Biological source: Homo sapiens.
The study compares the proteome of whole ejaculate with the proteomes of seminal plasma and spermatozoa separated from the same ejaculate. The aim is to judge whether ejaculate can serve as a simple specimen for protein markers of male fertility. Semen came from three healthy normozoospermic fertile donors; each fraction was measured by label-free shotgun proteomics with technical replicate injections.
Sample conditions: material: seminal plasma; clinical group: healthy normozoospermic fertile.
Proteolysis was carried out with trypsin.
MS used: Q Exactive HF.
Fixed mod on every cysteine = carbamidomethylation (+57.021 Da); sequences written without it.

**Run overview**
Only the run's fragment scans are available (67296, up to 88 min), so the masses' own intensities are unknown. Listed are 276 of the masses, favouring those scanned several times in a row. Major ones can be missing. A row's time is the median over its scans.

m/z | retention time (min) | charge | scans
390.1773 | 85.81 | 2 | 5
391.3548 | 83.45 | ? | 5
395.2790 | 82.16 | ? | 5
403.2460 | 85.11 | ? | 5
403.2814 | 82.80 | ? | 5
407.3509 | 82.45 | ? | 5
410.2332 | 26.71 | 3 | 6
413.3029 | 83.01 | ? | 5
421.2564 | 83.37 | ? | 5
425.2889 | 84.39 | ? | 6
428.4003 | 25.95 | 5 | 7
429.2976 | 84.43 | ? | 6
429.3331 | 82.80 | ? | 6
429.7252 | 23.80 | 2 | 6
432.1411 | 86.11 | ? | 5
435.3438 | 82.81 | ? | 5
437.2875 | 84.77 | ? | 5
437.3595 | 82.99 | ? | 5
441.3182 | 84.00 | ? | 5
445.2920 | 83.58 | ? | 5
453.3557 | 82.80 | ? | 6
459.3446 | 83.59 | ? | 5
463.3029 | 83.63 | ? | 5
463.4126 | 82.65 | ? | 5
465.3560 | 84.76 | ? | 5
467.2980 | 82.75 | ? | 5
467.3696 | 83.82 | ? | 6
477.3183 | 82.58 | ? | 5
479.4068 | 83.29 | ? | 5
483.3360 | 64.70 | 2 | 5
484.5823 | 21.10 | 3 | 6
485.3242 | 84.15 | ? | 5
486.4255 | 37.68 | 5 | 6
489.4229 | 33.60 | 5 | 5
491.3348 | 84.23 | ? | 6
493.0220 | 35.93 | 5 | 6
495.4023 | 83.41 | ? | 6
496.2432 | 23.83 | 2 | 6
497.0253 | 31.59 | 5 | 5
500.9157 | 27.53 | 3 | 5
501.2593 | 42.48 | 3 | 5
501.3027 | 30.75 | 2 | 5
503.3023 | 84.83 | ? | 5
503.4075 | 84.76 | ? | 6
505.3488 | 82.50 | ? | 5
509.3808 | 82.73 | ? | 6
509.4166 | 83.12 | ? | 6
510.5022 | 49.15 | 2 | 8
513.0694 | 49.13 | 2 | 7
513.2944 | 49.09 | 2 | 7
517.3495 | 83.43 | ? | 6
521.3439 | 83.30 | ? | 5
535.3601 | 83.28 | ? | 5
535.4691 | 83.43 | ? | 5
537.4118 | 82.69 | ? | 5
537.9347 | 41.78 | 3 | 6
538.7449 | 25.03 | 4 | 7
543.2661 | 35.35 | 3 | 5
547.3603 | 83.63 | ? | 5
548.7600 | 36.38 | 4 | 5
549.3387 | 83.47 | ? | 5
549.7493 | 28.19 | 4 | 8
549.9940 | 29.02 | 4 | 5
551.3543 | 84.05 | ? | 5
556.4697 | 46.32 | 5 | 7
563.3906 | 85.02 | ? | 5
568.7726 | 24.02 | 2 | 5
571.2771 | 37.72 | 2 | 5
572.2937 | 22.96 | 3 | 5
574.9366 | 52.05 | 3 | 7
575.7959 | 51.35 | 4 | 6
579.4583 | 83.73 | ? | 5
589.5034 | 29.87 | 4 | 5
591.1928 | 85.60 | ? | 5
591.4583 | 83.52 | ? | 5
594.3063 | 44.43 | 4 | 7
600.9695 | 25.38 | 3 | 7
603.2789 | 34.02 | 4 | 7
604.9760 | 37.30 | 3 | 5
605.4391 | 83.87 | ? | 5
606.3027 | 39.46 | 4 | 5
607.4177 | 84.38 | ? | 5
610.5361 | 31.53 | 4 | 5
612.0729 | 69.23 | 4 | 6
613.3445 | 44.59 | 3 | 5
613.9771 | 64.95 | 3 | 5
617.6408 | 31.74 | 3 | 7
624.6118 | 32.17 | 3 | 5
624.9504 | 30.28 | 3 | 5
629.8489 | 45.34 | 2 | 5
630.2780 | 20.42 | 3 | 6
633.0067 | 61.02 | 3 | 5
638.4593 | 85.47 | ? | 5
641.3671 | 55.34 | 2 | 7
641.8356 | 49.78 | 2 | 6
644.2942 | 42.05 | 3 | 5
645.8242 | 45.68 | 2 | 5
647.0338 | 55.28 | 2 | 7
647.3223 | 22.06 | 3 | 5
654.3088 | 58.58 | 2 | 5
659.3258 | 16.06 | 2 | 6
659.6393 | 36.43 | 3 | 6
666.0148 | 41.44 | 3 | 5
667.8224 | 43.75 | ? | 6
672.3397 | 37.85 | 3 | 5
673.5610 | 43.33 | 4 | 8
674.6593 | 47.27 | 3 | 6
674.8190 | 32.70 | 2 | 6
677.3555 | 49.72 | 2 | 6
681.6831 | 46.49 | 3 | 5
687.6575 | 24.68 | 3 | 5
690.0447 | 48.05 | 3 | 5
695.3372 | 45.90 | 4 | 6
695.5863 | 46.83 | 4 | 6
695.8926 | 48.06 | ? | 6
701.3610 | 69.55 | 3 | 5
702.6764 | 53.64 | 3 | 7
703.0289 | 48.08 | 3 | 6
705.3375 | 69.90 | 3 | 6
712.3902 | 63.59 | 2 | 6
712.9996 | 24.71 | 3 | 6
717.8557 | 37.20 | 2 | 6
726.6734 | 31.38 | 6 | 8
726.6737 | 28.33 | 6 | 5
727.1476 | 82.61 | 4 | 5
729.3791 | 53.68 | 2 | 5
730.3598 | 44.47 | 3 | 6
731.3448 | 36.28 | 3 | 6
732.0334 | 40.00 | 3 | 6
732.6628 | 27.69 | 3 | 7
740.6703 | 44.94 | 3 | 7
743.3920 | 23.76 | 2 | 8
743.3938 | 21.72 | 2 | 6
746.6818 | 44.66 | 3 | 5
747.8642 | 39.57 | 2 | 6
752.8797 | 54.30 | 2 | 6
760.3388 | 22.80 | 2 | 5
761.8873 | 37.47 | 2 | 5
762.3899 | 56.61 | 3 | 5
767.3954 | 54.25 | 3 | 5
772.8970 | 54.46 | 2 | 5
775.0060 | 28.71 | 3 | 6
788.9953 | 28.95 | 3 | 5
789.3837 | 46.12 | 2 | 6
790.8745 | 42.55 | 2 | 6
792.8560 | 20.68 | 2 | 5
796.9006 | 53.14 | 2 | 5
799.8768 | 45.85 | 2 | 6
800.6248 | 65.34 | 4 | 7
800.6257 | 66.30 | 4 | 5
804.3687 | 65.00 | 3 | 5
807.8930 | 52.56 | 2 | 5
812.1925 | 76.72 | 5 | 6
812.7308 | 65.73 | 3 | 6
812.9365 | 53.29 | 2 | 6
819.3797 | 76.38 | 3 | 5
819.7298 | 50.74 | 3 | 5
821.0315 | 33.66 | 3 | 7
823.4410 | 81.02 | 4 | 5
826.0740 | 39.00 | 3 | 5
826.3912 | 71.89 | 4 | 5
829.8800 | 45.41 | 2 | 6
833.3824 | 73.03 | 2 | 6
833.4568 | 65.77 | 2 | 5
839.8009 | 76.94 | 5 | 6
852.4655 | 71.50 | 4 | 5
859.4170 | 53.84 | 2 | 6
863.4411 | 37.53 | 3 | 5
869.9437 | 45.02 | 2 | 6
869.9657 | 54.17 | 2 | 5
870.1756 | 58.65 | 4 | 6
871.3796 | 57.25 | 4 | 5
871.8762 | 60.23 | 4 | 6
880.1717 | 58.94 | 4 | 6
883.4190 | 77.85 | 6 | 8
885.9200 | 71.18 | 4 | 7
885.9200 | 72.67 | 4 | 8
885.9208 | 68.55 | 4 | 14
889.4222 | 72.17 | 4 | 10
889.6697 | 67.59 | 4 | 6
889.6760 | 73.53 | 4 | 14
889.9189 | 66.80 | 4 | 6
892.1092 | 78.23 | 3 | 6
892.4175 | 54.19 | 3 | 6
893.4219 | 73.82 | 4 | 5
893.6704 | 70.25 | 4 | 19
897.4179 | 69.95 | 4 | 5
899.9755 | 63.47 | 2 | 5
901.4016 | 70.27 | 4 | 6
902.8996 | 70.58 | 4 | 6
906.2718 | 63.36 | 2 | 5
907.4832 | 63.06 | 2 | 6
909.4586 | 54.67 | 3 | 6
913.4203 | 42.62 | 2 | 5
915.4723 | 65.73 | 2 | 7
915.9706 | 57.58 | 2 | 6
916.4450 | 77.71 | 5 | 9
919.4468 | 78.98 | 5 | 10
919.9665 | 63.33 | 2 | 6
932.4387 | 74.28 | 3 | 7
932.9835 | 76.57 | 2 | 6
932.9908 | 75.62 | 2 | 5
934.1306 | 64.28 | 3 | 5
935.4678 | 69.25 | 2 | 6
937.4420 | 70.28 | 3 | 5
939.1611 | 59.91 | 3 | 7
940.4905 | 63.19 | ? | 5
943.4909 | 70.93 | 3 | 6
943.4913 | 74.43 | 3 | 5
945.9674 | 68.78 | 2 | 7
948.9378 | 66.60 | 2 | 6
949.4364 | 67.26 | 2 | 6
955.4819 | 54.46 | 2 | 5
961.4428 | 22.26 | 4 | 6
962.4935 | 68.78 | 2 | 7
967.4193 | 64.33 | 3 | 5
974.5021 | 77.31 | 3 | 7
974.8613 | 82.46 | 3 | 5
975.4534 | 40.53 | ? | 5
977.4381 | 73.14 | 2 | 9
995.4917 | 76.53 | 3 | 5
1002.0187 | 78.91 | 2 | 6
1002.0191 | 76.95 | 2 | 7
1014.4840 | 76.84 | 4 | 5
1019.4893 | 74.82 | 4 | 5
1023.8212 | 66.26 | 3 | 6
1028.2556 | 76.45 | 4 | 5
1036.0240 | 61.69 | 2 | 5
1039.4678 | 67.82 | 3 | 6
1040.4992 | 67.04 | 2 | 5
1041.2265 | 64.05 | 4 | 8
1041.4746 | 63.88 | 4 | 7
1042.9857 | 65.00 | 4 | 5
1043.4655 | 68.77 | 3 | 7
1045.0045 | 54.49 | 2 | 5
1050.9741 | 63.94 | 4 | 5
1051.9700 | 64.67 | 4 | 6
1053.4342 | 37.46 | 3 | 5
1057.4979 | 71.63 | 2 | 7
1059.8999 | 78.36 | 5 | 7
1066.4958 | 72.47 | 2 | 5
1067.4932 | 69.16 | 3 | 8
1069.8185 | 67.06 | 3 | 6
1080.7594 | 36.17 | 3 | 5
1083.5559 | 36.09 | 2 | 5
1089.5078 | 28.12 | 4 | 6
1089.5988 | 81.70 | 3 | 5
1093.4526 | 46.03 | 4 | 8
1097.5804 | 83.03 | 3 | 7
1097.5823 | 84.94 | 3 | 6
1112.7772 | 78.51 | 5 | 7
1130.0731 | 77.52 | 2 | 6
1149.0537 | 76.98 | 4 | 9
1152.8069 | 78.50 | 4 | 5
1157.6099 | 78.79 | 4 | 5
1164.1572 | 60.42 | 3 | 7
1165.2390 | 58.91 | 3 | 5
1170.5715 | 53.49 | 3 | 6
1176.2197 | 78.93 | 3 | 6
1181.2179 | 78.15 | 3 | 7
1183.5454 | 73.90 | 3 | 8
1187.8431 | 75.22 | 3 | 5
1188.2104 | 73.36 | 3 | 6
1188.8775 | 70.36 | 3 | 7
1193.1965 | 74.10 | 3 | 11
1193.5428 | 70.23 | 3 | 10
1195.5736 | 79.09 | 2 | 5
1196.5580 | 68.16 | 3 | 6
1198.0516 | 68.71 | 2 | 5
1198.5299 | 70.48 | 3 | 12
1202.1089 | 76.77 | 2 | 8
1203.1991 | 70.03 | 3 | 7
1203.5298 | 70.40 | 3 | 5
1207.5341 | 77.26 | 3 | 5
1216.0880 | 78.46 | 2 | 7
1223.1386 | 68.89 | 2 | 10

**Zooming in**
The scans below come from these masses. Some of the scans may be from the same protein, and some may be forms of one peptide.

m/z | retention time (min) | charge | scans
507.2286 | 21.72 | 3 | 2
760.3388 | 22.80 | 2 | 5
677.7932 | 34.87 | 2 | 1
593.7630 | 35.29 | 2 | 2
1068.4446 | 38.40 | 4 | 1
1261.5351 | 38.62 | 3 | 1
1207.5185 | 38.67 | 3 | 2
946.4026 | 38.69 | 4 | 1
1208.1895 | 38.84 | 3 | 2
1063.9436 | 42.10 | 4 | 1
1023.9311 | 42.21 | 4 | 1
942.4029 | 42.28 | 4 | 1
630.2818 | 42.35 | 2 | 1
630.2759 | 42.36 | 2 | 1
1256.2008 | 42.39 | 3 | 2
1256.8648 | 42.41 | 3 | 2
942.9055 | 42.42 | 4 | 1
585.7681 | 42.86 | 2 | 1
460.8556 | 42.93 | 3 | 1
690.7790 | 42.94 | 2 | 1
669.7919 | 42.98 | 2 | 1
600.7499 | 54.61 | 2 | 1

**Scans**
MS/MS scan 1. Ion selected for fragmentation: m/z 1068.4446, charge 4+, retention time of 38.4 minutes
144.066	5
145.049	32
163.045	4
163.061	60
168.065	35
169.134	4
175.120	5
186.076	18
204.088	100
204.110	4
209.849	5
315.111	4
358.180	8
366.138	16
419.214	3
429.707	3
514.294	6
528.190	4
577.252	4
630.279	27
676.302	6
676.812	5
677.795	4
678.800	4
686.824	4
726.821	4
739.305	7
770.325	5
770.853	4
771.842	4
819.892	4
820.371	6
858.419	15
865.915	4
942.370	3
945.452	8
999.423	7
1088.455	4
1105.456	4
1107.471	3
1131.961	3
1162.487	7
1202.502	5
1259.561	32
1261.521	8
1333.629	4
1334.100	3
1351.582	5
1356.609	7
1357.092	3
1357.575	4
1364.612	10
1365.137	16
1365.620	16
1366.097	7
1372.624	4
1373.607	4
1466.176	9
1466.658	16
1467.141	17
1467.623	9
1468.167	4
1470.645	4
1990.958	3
Peptide call: N[+1540.5285]ETQHEPYPLM[+15.9949]LPGCSPSCPLER via the M+2 peak [90%]
Source protein: Prostatic acid phosphatase (ACP3, P15309)
What each peak is: 144.066 = ox HexNAc fragment, 168.065 = ox HexNAc-2H2O, 175.120 = y1, 186.076 = ox HexNAc-H2O, 204.088 = ox HexNAc, 358.180 = int. PYP, 366.138 = ox HexHexNAc, 429.707 = y7++, 514.294 = y4, 528.190 = ox Hex2HexNAc, 630.279 = y11++, 678.800 = b11++, 686.824 = y12++, 726.821 = b12-NH3++, 739.305 = b6, 858.419 = y7, 945.452 = y8, 999.423 = b8, 1088.455 = y9-NH3, 1162.487 = y10, 1259.561 = y11, 1356.609 = b11, 1364.612 = Y0++, 1372.624 = y12, 1466.176 = Y1++

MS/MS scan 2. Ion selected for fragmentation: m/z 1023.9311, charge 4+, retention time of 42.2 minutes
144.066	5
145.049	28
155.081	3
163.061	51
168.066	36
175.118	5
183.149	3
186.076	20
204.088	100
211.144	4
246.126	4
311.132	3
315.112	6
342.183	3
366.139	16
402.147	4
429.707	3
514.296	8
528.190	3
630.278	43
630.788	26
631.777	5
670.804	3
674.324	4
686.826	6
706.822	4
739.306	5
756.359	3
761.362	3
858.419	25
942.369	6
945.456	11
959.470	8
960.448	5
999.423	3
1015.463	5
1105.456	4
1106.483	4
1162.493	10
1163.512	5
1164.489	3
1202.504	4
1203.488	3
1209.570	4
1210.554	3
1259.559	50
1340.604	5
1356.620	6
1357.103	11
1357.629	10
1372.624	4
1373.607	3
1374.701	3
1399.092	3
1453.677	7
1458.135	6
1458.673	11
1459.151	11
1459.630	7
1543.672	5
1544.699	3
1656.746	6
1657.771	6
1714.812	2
Peptide call: N[+1378.4757]ETQHEPYPLMLPGCSPSCPLER via the M+2 peak [90%]
Source protein: Prostatic acid phosphatase (ACP3, P15309)
What each peak is: 144.066 = ox HexNAc fragment, 155.081 = int. PG, 168.066 = ox HexNAc-2H2O, 175.118 = y1, 183.149 = int. PL-CO, 186.076 = ox HexNAc-H2O, 204.088 = ox HexNAc, 211.144 = int. PL, 315.112 = int. PGC, 342.183 = int. PLM, 366.139 = ox HexHexNAc, 402.147 = int. PGCS, 429.707 = y7++, 514.296 = y4, 528.190 = ox Hex2HexNAc, 630.278 = y11++, 670.804 = b11++, 674.324 = y5, 686.826 = y12++, 739.306 = b6, 761.362 = y6, 858.419 = y7, 945.456 = y8, 999.423 = b8, 1105.456 = y9, 1162.493 = y10, 1209.570 = b10, 1259.559 = y11, 1340.604 = b11, 1356.620 = Y0++, 1372.624 = y12, 1453.677 = b12, 1458.135 = Y1++

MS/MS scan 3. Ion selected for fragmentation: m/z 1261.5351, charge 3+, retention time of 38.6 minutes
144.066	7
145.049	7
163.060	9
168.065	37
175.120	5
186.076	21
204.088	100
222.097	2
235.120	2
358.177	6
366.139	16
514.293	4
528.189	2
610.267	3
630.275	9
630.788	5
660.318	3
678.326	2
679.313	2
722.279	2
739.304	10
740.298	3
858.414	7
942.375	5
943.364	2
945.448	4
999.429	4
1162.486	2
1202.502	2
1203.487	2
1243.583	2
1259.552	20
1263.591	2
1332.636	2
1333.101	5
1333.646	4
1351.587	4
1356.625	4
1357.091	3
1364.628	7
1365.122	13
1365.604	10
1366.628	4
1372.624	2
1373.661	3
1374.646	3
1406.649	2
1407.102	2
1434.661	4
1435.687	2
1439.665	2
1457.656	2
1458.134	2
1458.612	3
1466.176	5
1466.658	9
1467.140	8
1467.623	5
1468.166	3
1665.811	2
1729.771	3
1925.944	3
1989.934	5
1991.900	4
Peptide call: N[+1054.3700]ETQHEPYPLM[+15.9949]LPGCSPSCPLER [90%]
Source protein: Prostatic acid phosphatase (ACP3, P15309)
What each peak is: 144.066 = ox HexNAc fragment, 168.065 = ox HexNAc-2H2O, 175.120 = y1, 186.076 = ox HexNAc-H2O, 204.088 = ox HexNAc, 358.177 = int. PYP, 366.139 = ox HexHexNAc, 514.293 = y4, 528.189 = ox Hex2HexNAc, 610.267 = b5, 630.275 = y11++, 722.279 = b6-NH3, 739.304 = b6, 858.414 = y7, 945.448 = y8, 999.429 = b8, 1162.486 = y10, 1259.552 = y11, 1364.628 = Y0++, 1365.122 = Y0++ 13C, 1372.624 = y12, 1466.176 = Y1++, 1665.811 = y15-CH4SO, 1729.771 = Y4++, 1989.934 = y17

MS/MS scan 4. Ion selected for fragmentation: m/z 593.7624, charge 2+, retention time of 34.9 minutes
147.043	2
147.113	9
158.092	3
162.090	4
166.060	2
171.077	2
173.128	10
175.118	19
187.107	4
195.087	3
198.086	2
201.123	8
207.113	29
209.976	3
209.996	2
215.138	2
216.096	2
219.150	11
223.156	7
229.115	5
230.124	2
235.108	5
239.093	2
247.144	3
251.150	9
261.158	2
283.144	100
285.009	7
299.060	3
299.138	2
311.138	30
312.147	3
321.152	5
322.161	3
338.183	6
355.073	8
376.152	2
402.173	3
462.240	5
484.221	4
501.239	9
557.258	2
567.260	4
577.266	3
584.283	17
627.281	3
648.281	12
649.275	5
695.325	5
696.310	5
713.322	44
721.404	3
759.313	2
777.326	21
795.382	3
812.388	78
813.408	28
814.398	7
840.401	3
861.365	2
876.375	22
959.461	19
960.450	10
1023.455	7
Peptide call: YFVEM[+15.9949]YYR [99%]
Source protein: Prostatic acid phosphatase (ACP3, P15309)
What each peak is: 158.092 = y1-NH3, 175.118 = y1, 283.144 = a2, 311.138 = b2, 321.152 = y2-NH3, 338.183 = y2, 376.152 = int. VEM[+15.9949], 484.221 = y3-NH3, 501.239 = y3, 584.283 = y4-CH4SO, 648.281 = y4, 713.322 = y5-CH4SO, 759.313 = y5-H2O, 777.326 = y5, 812.388 = y6-CH4SO, 876.375 = y6, 959.461 = y7-CH4SO, 1023.455 = y7

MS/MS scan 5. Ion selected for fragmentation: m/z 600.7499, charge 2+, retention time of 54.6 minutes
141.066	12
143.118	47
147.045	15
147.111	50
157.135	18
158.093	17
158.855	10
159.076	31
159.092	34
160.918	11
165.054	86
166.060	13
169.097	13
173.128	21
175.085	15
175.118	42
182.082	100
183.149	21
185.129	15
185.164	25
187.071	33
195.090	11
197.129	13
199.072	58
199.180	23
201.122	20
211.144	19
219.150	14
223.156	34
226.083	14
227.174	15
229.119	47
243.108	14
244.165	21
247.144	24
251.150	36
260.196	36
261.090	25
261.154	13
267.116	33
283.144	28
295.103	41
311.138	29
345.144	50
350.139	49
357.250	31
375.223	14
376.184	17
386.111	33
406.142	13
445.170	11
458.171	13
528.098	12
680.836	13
Peptide call: GEYFVEMYY [95%]
Source protein: Prostatic acid phosphatase (ACP3, P15309)
What each peak is: 159.076 = a2, 182.082 = y1, 187.071 = b2, 345.144 = y2, 350.139 = b3, 458.171 = y3-H2O

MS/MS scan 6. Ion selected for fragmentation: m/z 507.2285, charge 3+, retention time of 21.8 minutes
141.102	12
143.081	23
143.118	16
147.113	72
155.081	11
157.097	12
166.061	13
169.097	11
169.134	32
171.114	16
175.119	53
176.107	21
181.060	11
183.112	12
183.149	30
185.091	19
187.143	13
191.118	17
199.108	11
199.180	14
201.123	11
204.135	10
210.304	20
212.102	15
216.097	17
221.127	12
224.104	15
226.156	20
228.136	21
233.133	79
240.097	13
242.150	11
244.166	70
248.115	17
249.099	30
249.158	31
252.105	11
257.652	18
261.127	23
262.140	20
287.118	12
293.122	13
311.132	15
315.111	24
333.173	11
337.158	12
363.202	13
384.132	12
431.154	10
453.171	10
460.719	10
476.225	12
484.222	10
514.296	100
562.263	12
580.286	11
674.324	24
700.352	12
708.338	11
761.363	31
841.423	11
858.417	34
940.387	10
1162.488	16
Peptide call: M[+15.9949]LPGCSPSCPLER [95%] or MLP[+15.9949]GCSPSCPLER [5%]
Source protein: Prostatic acid phosphatase (ACP3, P15309)
What each peak is, taking the likeliest candidate: 175.119 = y1, 233.133 = a2, 257.652 = y4++, 261.127 = b2, 315.111 = int. PGC, 514.296 = y4, 674.324 = y5, 761.363 = y6, 858.417 = y7, 1162.488 = y10

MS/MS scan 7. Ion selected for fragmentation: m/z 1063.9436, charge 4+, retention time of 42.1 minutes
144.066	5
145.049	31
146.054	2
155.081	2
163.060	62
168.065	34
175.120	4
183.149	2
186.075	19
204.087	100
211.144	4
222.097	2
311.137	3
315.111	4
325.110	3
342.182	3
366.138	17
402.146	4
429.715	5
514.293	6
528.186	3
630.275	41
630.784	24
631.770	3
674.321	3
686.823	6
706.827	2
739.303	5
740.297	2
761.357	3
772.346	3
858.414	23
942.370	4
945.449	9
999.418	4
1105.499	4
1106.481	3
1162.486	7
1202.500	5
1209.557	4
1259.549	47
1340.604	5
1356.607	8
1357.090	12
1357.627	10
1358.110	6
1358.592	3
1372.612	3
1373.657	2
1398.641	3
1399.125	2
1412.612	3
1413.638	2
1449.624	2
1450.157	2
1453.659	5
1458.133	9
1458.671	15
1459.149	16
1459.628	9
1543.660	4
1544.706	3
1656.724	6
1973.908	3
Peptide call: N[+1540.5285]ETQHEPYPLMLPGCSPSCPLER [90%]
Source protein: Prostatic acid phosphatase (ACP3, P15309)
What each peak is: 144.066 = ox HexNAc fragment, 155.081 = int. PG, 168.065 = ox HexNAc-2H2O, 175.120 = y1, 183.149 = int. PL-CO, 186.075 = ox HexNAc-H2O, 204.087 = ox HexNAc, 211.144 = int. PL, 315.111 = int. PGC, 342.182 = int. PLM, 366.138 = ox HexHexNAc, 402.146 = int. PGCS, 429.715 = y7++, 514.293 = y4, 528.186 = ox Hex2HexNAc, 630.275 = y11++, 674.321 = y5, 686.823 = y12++, 739.303 = b6, 761.357 = y6, 858.414 = y7, 945.449 = y8, 999.418 = b8, 1162.486 = y10, 1209.557 = b10, 1259.549 = y11, 1340.604 = b11, 1356.607 = Y0++, 1372.612 = y12, 1453.659 = b12, 1458.133 = Y1++, 1973.908 = y17

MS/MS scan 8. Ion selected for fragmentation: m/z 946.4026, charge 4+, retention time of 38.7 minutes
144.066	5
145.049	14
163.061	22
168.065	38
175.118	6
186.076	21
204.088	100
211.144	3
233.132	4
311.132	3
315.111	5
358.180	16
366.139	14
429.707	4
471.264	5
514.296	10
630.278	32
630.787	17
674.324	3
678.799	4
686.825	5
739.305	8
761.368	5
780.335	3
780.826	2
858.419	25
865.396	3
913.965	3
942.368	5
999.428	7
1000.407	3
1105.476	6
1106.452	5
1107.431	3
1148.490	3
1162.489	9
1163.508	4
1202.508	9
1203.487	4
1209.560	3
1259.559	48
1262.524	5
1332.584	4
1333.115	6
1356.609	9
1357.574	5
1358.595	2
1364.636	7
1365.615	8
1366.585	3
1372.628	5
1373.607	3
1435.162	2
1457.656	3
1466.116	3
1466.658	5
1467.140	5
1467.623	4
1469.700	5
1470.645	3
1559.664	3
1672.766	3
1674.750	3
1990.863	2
Peptide call: unidentified

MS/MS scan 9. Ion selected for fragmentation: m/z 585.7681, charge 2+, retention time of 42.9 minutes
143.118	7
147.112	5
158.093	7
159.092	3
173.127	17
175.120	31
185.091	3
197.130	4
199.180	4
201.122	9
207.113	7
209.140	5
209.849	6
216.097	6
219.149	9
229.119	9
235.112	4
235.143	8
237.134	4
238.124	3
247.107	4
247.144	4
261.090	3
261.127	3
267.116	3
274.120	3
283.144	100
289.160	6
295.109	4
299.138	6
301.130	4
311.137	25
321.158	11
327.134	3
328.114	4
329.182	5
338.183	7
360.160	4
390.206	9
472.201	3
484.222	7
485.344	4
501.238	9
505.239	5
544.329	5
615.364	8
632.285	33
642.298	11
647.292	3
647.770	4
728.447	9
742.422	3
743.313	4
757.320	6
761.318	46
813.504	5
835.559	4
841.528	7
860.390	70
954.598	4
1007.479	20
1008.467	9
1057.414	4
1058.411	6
Compared with scan 4, this peptide measures about 15.99 Da lighter. Recurring here: scan 4's b2, y1, y2 and y3. Shifted by that mass: that scan's y4 to 632.285, y6 to 860.390, y7 to 1007.479.
Peptide call: YFVEMYYR [99%]
Source protein: Prostatic acid phosphatase (ACP3, P15309)
What each peak is: 158.093 = y1-NH3, 175.120 = y1, 201.122 = int. VE-CO, 219.149 = int. FV-CO, 229.119 = int. VE, 247.144 = int. FV, 261.090 = int. EM, 267.116 = int. MY-CO, 283.144 = a2, 295.109 = int. MY, 299.138 = int. YY-CO, 311.137 = b2, 321.158 = y2-NH3, 327.134 = int. YY, 338.183 = y2, 360.160 = int. VEM, 484.222 = y3-NH3, 501.238 = y3, 632.285 = y4, 743.313 = y5-H2O, 761.318 = y5, 860.390 = y6, 1007.479 = y7

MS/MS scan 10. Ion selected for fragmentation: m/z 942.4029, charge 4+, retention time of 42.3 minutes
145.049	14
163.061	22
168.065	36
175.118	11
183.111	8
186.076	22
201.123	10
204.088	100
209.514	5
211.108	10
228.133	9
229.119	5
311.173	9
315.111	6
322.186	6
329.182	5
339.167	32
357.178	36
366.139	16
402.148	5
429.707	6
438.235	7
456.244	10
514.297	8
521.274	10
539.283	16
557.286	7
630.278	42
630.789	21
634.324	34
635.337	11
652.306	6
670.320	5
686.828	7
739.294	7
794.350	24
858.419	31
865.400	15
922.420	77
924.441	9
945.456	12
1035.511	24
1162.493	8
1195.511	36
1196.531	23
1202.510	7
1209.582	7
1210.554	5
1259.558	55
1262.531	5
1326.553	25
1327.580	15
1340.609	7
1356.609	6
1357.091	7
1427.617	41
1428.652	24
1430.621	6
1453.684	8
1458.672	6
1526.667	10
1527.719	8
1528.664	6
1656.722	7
Peptide call: no confident match

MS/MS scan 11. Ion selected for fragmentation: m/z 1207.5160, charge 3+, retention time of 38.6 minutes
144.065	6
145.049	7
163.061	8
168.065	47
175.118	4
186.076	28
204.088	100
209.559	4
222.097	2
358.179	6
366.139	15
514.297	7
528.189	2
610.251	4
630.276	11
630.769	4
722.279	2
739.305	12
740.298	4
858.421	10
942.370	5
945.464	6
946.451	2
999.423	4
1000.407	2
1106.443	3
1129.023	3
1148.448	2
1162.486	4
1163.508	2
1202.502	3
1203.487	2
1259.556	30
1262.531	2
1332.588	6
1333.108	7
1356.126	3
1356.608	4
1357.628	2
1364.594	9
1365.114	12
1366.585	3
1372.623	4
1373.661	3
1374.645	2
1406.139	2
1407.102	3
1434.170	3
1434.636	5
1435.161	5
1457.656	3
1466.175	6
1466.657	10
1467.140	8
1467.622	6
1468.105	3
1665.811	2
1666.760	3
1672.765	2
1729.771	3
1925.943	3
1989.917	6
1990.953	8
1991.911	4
Peptide call: N[+892.3172]ETQHEPYPLM[+15.9949]LPGCSPSCPLER [90%]
Source protein: Prostatic acid phosphatase (ACP3, P15309)
What each peak is: 144.065 = ox HexNAc fragment, 168.065 = ox HexNAc-2H2O, 175.118 = y1, 186.076 = ox HexNAc-H2O, 204.088 = ox HexNAc, 358.179 = int. PLM[+15.9949], 366.139 = ox HexHexNAc, 514.297 = y4, 528.189 = ox Hex2HexNAc, 610.251 = b5, 630.276 = y11++, 722.279 = b6-NH3, 739.305 = b6, 858.421 = y7, 945.464 = y8, 999.423 = b8, 1162.486 = y10, 1259.556 = y11, 1356.608 = b11, 1364.594 = Y0++, 1372.623 = y12, 1466.175 = Y1++, 1665.811 = y15-CH4SO, 1729.771 = Y4++, 1989.917 = y17

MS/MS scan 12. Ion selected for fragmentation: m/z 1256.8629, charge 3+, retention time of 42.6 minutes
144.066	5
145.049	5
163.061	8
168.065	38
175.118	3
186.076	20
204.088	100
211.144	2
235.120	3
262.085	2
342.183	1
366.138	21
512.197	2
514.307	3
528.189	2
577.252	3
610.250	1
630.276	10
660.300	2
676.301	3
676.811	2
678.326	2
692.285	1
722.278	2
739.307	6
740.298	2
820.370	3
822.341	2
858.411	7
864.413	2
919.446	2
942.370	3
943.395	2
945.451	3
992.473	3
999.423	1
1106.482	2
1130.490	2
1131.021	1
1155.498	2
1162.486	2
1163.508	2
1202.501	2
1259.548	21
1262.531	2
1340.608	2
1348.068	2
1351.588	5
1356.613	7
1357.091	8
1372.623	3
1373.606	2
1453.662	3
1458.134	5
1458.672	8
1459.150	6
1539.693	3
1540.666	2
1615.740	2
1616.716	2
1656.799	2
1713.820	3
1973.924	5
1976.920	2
Peptide call: NETQHEPYPLMLPGCSPSCPLER, glycosylated (about 1054 Da of glycan, composition uncertain), taking the precursor as the M+2 isotope peak [90%]
Source protein: Prostatic acid phosphatase (ACP3, P15309)
What each peak is: 144.066 = ox HexNAc fragment, 168.065 = ox HexNAc-2H2O, 175.118 = y1, 186.076 = ox HexNAc-H2O, 204.088 = ox HexNAc, 211.144 = int. PL, 342.183 = int. PLM, 366.138 = ox HexHexNAc, 514.307 = y4, 528.189 = ox Hex2HexNAc, 610.250 = b5, 630.276 = y11++, 722.278 = b6-NH3, 739.307 = b6, 858.411 = y7, 945.451 = y8, 999.423 = b8, 1162.486 = y10, 1259.548 = y11, 1340.608 = b11, 1356.613 = Y0++, 1372.623 = y12, 1453.662 = b12, 1458.134 = Y1++, 1713.820 = y15, 1973.924 = y17

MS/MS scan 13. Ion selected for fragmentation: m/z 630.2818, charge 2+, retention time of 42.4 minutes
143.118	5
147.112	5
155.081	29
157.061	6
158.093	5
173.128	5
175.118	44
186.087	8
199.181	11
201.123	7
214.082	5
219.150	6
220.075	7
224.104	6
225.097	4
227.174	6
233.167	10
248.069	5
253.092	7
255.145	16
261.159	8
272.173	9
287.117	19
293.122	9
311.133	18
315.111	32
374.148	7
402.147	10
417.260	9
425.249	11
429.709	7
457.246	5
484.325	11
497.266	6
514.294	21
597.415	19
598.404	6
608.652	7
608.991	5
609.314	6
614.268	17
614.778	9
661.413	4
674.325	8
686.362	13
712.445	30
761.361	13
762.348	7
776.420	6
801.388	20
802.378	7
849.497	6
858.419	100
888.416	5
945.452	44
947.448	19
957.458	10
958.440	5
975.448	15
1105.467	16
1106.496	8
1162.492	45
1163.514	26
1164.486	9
Relative to scan 6, the neutral mass is about 260.11 Da lighter. The peaks in common include that scan's y1, y4, y5, y6, y7 and y10.
Peptide call: PGCSPSCPLER [99%]
Source protein: Prostatic acid phosphatase (ACP3, P15309)
What each peak is: 155.081 = b2, 158.093 = y1-NH3, 175.118 = y1, 220.075 = int. CS-CO, 248.069 = int. CS, 287.117 = a3, 315.111 = b3, 374.148 = a4, 402.147 = b4, 429.709 = y7++, 497.266 = y4-NH3, 514.294 = y4, 674.325 = y5, 761.361 = y6, 858.419 = y7, 945.452 = y8, 1105.467 = y9, 1162.492 = y10

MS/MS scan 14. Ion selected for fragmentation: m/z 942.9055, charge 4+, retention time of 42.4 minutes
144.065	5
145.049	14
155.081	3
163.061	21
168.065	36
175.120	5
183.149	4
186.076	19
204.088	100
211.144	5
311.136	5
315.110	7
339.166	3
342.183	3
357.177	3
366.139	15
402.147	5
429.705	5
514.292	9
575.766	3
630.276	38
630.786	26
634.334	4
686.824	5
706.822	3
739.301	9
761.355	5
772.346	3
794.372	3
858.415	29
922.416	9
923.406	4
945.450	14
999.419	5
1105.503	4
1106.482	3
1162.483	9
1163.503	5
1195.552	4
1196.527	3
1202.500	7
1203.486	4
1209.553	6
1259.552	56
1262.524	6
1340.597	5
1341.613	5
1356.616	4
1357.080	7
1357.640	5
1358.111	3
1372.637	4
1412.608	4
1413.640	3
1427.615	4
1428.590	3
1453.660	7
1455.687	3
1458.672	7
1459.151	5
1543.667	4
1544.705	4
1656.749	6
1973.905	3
Peptide call: no reliable match

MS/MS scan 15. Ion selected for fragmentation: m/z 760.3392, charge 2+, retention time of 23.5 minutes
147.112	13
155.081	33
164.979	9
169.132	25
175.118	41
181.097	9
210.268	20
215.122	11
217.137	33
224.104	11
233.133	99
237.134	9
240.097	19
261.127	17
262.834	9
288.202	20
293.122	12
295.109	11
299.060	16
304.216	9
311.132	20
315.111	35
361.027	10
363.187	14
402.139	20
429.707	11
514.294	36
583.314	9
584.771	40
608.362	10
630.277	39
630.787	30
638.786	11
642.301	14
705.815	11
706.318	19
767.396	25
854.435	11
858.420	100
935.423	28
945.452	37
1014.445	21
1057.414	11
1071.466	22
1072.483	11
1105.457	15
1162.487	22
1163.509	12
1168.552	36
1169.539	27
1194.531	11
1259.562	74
Same neutral mass as scan 6, in a different charge state, but 2 min later. Recurring here: scan 6's b2, y1, y4, y7 and y10.
Peptide call: M[+15.9949]LPGCSPSCPLER [99%]
Source protein: Prostatic acid phosphatase (ACP3, P15309)
What each peak is: 155.081 = int. PG, 175.118 = y1, 233.133 = a2, 261.127 = b2, 315.111 = int. PGC, 429.707 = y7++, 514.294 = y4, 630.277 = y11++, 858.420 = y7, 945.452 = y8, 1105.457 = y9, 1162.487 = y10, 1259.562 = y11

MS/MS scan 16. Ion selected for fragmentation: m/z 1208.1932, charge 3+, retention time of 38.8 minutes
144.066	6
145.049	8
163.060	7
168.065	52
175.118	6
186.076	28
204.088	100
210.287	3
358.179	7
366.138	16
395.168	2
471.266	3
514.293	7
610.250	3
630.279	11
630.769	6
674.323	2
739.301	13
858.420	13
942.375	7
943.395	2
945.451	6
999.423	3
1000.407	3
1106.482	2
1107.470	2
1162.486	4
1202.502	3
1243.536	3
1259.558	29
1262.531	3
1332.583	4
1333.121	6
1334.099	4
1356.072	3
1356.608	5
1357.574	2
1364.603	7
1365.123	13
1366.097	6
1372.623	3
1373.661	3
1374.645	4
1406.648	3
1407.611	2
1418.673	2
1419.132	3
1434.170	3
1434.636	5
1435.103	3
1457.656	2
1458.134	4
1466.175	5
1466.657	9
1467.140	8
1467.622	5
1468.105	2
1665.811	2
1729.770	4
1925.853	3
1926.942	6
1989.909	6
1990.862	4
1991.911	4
Peptide call: N[+892.3172]ETQHEPYPLM[+15.9949]LPGCSPSCPLER via the M+2 peak [90%]
Source protein: Prostatic acid phosphatase (ACP3, P15309)
What each peak is: 144.066 = ox HexNAc fragment, 168.065 = ox HexNAc-2H2O, 175.118 = y1, 186.076 = ox HexNAc-H2O, 204.088 = ox HexNAc, 358.179 = int. PLM[+15.9949], 366.138 = ox HexHexNAc, 395.168 = int. QHE, 514.293 = y4, 610.250 = b5, 630.279 = y11++, 674.323 = y5, 739.301 = b6, 858.420 = y7, 945.451 = y8, 999.423 = b8, 1162.486 = y10, 1259.558 = y11, 1356.608 = b11, 1364.603 = Y0++, 1372.623 = y12, 1466.175 = Y1++, 1665.811 = y15-CH4SO, 1729.770 = Y4++, 1989.909 = y17

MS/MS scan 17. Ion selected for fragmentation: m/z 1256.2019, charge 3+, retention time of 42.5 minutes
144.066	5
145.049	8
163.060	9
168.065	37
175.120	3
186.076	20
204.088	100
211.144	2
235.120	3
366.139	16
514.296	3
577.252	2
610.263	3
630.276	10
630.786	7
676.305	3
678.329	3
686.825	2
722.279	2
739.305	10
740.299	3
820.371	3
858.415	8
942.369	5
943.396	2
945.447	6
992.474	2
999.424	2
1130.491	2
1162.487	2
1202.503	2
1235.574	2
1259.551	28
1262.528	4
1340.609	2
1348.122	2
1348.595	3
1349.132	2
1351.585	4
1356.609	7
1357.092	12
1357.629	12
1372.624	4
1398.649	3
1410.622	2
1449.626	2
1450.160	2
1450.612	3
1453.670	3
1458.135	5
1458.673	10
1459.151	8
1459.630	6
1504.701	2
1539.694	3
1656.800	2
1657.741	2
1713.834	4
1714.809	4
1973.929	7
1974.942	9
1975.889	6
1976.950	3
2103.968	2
Peptide call: N[+1054.3700]ETQHEPYPLMLPGCSPSCPLER [90%]
Source protein: Prostatic acid phosphatase (ACP3, P15309)
What each peak is: 144.066 = ox HexNAc fragment, 168.065 = ox HexNAc-2H2O, 175.120 = y1, 186.076 = ox HexNAc-H2O, 204.088 = ox HexNAc, 211.144 = int. PL, 366.139 = ox HexHexNAc, 514.296 = y4, 610.263 = b5, 630.276 = y11++, 686.825 = y12++, 722.279 = b6-NH3, 739.305 = b6, 858.415 = y7, 945.447 = y8, 999.424 = b8, 1162.487 = y10, 1259.551 = y11, 1340.609 = b11, 1356.609 = Y0++, 1372.624 = y12, 1453.670 = b12, 1458.135 = Y1++, 1713.834 = y15, 1973.929 = y17, 1974.942 = y17 13C

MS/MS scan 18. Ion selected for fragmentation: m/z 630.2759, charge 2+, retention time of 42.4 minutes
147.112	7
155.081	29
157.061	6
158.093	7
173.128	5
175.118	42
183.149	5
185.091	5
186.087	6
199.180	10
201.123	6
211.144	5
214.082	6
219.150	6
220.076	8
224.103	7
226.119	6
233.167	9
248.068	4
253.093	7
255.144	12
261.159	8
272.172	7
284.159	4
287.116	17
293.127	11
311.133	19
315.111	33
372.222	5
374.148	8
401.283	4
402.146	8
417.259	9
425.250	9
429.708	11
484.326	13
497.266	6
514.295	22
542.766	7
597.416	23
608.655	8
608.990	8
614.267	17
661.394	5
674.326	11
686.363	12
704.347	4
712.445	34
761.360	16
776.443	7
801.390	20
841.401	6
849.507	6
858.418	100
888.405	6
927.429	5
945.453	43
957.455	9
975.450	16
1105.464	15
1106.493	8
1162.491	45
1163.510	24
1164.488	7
Same precursor as scan 13 and at about the same time. Recurring here: that scan's y4, y5, y6, y7, y7++, y8, y9 and y10.
Peptide call: PGCSPSCPLER [99%]
Source protein: Prostatic acid phosphatase (ACP3, P15309)
What each peak is: 155.081 = b2, 158.093 = y1-NH3, 175.118 = y1, 183.149 = int. PL-CO, 185.091 = int. SP, 211.144 = int. PL, 220.076 = int. CS-CO, 248.068 = int. CS, 287.116 = a3, 315.111 = b3, 374.148 = a4, 402.146 = b4, 429.708 = y7++, 497.266 = y4-NH3, 514.295 = y4, 674.326 = y5, 761.360 = y6, 858.418 = y7, 927.429 = y8-H2O, 945.453 = y8, 1105.464 = y9, 1162.491 = y10

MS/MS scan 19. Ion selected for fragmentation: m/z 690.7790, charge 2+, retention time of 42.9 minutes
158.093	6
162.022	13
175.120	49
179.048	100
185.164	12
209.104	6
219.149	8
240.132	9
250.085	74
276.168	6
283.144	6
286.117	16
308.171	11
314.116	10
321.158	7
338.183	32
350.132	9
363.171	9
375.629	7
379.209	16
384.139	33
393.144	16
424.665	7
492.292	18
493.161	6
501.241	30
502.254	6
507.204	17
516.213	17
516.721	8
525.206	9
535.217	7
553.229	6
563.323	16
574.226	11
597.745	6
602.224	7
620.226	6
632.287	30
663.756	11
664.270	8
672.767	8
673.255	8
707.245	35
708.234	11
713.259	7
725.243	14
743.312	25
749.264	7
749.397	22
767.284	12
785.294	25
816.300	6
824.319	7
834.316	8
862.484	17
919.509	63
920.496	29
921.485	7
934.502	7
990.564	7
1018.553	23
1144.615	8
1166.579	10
Against scan 9, this peptide measures about 210.02 Da heavier. The peaks in common include that scan's y1, y2, y3 and y4.
Peptide call: GEYFVEMYYR, carrying an aluminium ion in place of three protons (+23.958 Da) at an undetermined site [90%]
Source protein: Prostatic acid phosphatase (ACP3, P15309)
What each peak is: 158.093 = y1-NH3, 175.120 = y1, 321.158 = y2-NH3, 338.183 = y2, 350.132 = b3, 384.139 = y5-H2O++, 393.144 = y5++, 501.241 = y3, 507.204 = y7-H2O++, 516.213 = y7++, 597.745 = y8++, 632.287 = y4, 749.264 = b6, 767.284 = y5-H2O, 785.294 = y5

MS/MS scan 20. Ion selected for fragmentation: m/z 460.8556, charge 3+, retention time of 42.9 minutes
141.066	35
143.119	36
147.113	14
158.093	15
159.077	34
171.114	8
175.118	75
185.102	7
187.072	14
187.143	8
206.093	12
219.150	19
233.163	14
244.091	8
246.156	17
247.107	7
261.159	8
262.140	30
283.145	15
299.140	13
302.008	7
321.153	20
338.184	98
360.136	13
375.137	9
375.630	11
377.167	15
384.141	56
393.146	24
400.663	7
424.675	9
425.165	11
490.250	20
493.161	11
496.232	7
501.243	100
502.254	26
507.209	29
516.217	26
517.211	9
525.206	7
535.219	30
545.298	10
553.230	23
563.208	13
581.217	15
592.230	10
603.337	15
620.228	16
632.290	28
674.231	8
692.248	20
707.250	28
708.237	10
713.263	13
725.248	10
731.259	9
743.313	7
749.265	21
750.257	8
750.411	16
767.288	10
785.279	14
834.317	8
The same neutral mass as scan 19, in a different charge state and at about the same time. Shared peaks include scan 19's b6, y1, y2, y3, y4, y5, y5++ and y7++.
Peptide call: GEYFVEMYYR with an aluminium ion in place of three protons (+23.958 Da) (unlocalised) [90%]
Source protein: Prostatic acid phosphatase (ACP3, P15309)
What each peak is: 158.093 = y1-NH3, 159.077 = a2, 175.118 = y1, 187.072 = b2, 321.153 = y2-NH3, 338.184 = y2, 384.141 = y5-H2O++, 393.146 = y5++, 501.243 = y3, 507.209 = y7-H2O++, 516.217 = y7++, 563.208 = int. YFVE[+23.9581], 632.290 = y4, 731.259 = b6-H2O, 749.265 = b6, 767.288 = y5-H2O, 785.279 = y5

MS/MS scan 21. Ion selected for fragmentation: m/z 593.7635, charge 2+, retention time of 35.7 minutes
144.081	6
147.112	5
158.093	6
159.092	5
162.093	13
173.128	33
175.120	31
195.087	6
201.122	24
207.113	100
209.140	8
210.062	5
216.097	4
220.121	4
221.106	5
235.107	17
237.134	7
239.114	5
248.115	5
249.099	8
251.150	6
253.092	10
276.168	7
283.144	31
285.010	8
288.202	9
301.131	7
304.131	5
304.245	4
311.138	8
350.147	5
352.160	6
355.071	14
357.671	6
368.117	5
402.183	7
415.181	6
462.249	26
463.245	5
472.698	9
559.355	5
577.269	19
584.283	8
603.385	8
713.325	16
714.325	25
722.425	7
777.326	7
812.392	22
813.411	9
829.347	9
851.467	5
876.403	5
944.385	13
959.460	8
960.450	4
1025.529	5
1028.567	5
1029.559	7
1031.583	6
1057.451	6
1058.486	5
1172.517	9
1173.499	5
Peptide call: YFVEM[+15.9949]YYR [45%]
Source protein: Prostatic acid phosphatase (ACP3, P15309), if the peptide is right
What each peak is: 158.093 = y1-NH3, 175.120 = y1, 283.144 = a2, 311.138 = b2, 584.283 = y4-CH4SO, 713.325 = y5-CH4SO, 777.326 = y5, 812.392 = y6-CH4SO, 876.403 = y6, 959.460 = y7-CH4SO

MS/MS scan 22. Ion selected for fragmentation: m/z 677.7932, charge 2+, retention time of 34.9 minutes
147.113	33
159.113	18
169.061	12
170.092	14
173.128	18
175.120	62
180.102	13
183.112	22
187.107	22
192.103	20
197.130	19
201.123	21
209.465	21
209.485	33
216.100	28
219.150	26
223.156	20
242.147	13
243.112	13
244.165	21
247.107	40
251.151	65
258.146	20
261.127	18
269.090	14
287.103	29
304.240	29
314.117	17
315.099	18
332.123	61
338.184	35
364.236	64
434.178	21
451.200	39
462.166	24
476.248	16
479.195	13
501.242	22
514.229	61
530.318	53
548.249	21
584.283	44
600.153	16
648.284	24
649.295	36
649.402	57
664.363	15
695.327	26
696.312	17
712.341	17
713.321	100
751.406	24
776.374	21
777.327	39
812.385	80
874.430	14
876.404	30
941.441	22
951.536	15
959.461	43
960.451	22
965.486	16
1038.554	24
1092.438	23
Against scan 4, the neutral mass is about 168.06 Da heavier. Shared peaks include scan 4's y1, y2, y4 and y5. Shifted by that mass: that scan's b2 to 479.195 (b4 here).
Peptide call: GE[-18.0106]YFVEM[+15.9949]YYR [90%]
Source protein: Prostatic acid phosphatase (ACP3, P15309)
What each peak is: 169.061 = b2, 175.120 = y1, 314.117 = b3-H2O, 332.123 = b3, 338.184 = y2, 451.200 = a4, 479.195 = b4, 584.283 = y4-CH4SO, 648.284 = y4, 777.327 = y5, 876.404 = y6, 959.461 = y7-CH4SO

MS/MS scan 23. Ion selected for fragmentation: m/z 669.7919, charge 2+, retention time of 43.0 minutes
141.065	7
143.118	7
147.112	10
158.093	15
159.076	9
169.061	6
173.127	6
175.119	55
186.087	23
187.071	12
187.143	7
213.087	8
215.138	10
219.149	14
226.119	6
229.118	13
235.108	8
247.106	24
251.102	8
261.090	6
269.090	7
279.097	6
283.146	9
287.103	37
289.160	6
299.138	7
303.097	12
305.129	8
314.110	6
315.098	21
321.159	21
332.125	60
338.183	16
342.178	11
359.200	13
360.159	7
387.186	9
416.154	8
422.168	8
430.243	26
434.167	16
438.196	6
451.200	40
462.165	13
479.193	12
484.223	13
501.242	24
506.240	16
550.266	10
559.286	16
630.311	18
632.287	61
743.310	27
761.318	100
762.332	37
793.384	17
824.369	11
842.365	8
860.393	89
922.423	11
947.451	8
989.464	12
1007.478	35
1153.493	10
Compared with scan 22, this peptide measures about 16.00 Da lighter. The peaks in common include that scan's b2, b3, b4, y1 and y2. Shifted by that mass: that scan's y4 to 632.287, y6 to 860.393.
Peptide call: GE[-18.0106]YFVEMYYR [85%]
Source protein: Prostatic acid phosphatase (ACP3, P15309)
What each peak is: 141.065 = a2, 158.093 = y1-NH3, 169.061 = b2, 175.119 = y1, 229.118 = int. VE, 261.090 = int. EM, 314.110 = b3-H2O, 321.159 = y2-NH3, 332.125 = b3, 338.183 = y2, 360.159 = int. VEM, 451.200 = a4, 479.193 = b4, 484.223 = y3-NH3, 501.242 = y3, 632.287 = y4, 743.310 = y5-H2O, 860.393 = y6, 989.464 = y7-H2O, 1007.478 = y7, 1153.493 = y8-NH3

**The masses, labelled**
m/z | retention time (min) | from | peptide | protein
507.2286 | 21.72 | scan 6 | M[+15.9949]LPGCSPSCPLER (site uncertain) | ACP3
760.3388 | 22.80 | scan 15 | M[+15.9949]LPGCSPSCPLER | ACP3
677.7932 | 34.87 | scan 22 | GE[-18.0106]YFVEM[+15.9949]YYR | ACP3
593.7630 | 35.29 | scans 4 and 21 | YFVEM[+15.9949]YYR | ACP3
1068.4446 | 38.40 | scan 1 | N[+1540.5285]ETQHEPYPLM[+15.9949]LPGCSPSCPLER via the M+2 peak | ACP3
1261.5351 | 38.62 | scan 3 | N[+1054.3700]ETQHEPYPLM[+15.9949]LPGCSPSCPLER | ACP3
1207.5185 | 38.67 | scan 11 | N[+892.3172]ETQHEPYPLM[+15.9949]LPGCSPSCPLER | ACP3
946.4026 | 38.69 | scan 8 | not assigned | -
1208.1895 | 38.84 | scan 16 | N[+892.3172]ETQHEPYPLM[+15.9949]LPGCSPSCPLER via the M+2 peak | ACP3
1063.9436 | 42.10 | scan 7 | N[+1540.5285]ETQHEPYPLMLPGCSPSCPLER | ACP3
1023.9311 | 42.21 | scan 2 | N[+1378.4757]ETQHEPYPLMLPGCSPSCPLER via the M+2 peak | ACP3
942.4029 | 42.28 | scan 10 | not assigned | -
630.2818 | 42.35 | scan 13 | PGCSPSCPLER | ACP3
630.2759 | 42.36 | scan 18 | PGCSPSCPLER | ACP3
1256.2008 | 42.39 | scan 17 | N[+1054.3700]ETQHEPYPLMLPGCSPSCPLER | ACP3
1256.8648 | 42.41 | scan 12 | NETQHEPYPLMLPGCSPSCPLER carrying about 1054 Da of N-glycan of unsettled composition, taking the precursor as the M+2 isotope peak | ACP3
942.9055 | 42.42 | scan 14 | not assigned | -
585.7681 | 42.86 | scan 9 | YFVEMYYR | ACP3
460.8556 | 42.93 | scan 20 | GEYFVEMYYR plus an aluminium ion in place of three protons (+23.958 Da), site not determined | ACP3
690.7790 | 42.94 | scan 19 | GEYFVEMYYR and an aluminium ion in place of three protons (+23.958 Da), position not fixed by the fragments | ACP3
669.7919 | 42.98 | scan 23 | GE[-18.0106]YFVEMYYR | ACP3
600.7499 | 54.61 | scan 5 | GEYFVEMYY | ACP3

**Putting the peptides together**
- Scans 1, 2, 3, 4, 5, 6, 7, 9, 11, 12, 13, 15, 16, 17, 18, 19, 20, 22 and 23: 6 peptides of Prostatic acid phosphatase (ACP3, P15309). These scans cover residues 323-355 of its 386 residues. Scan 21 may belong here too.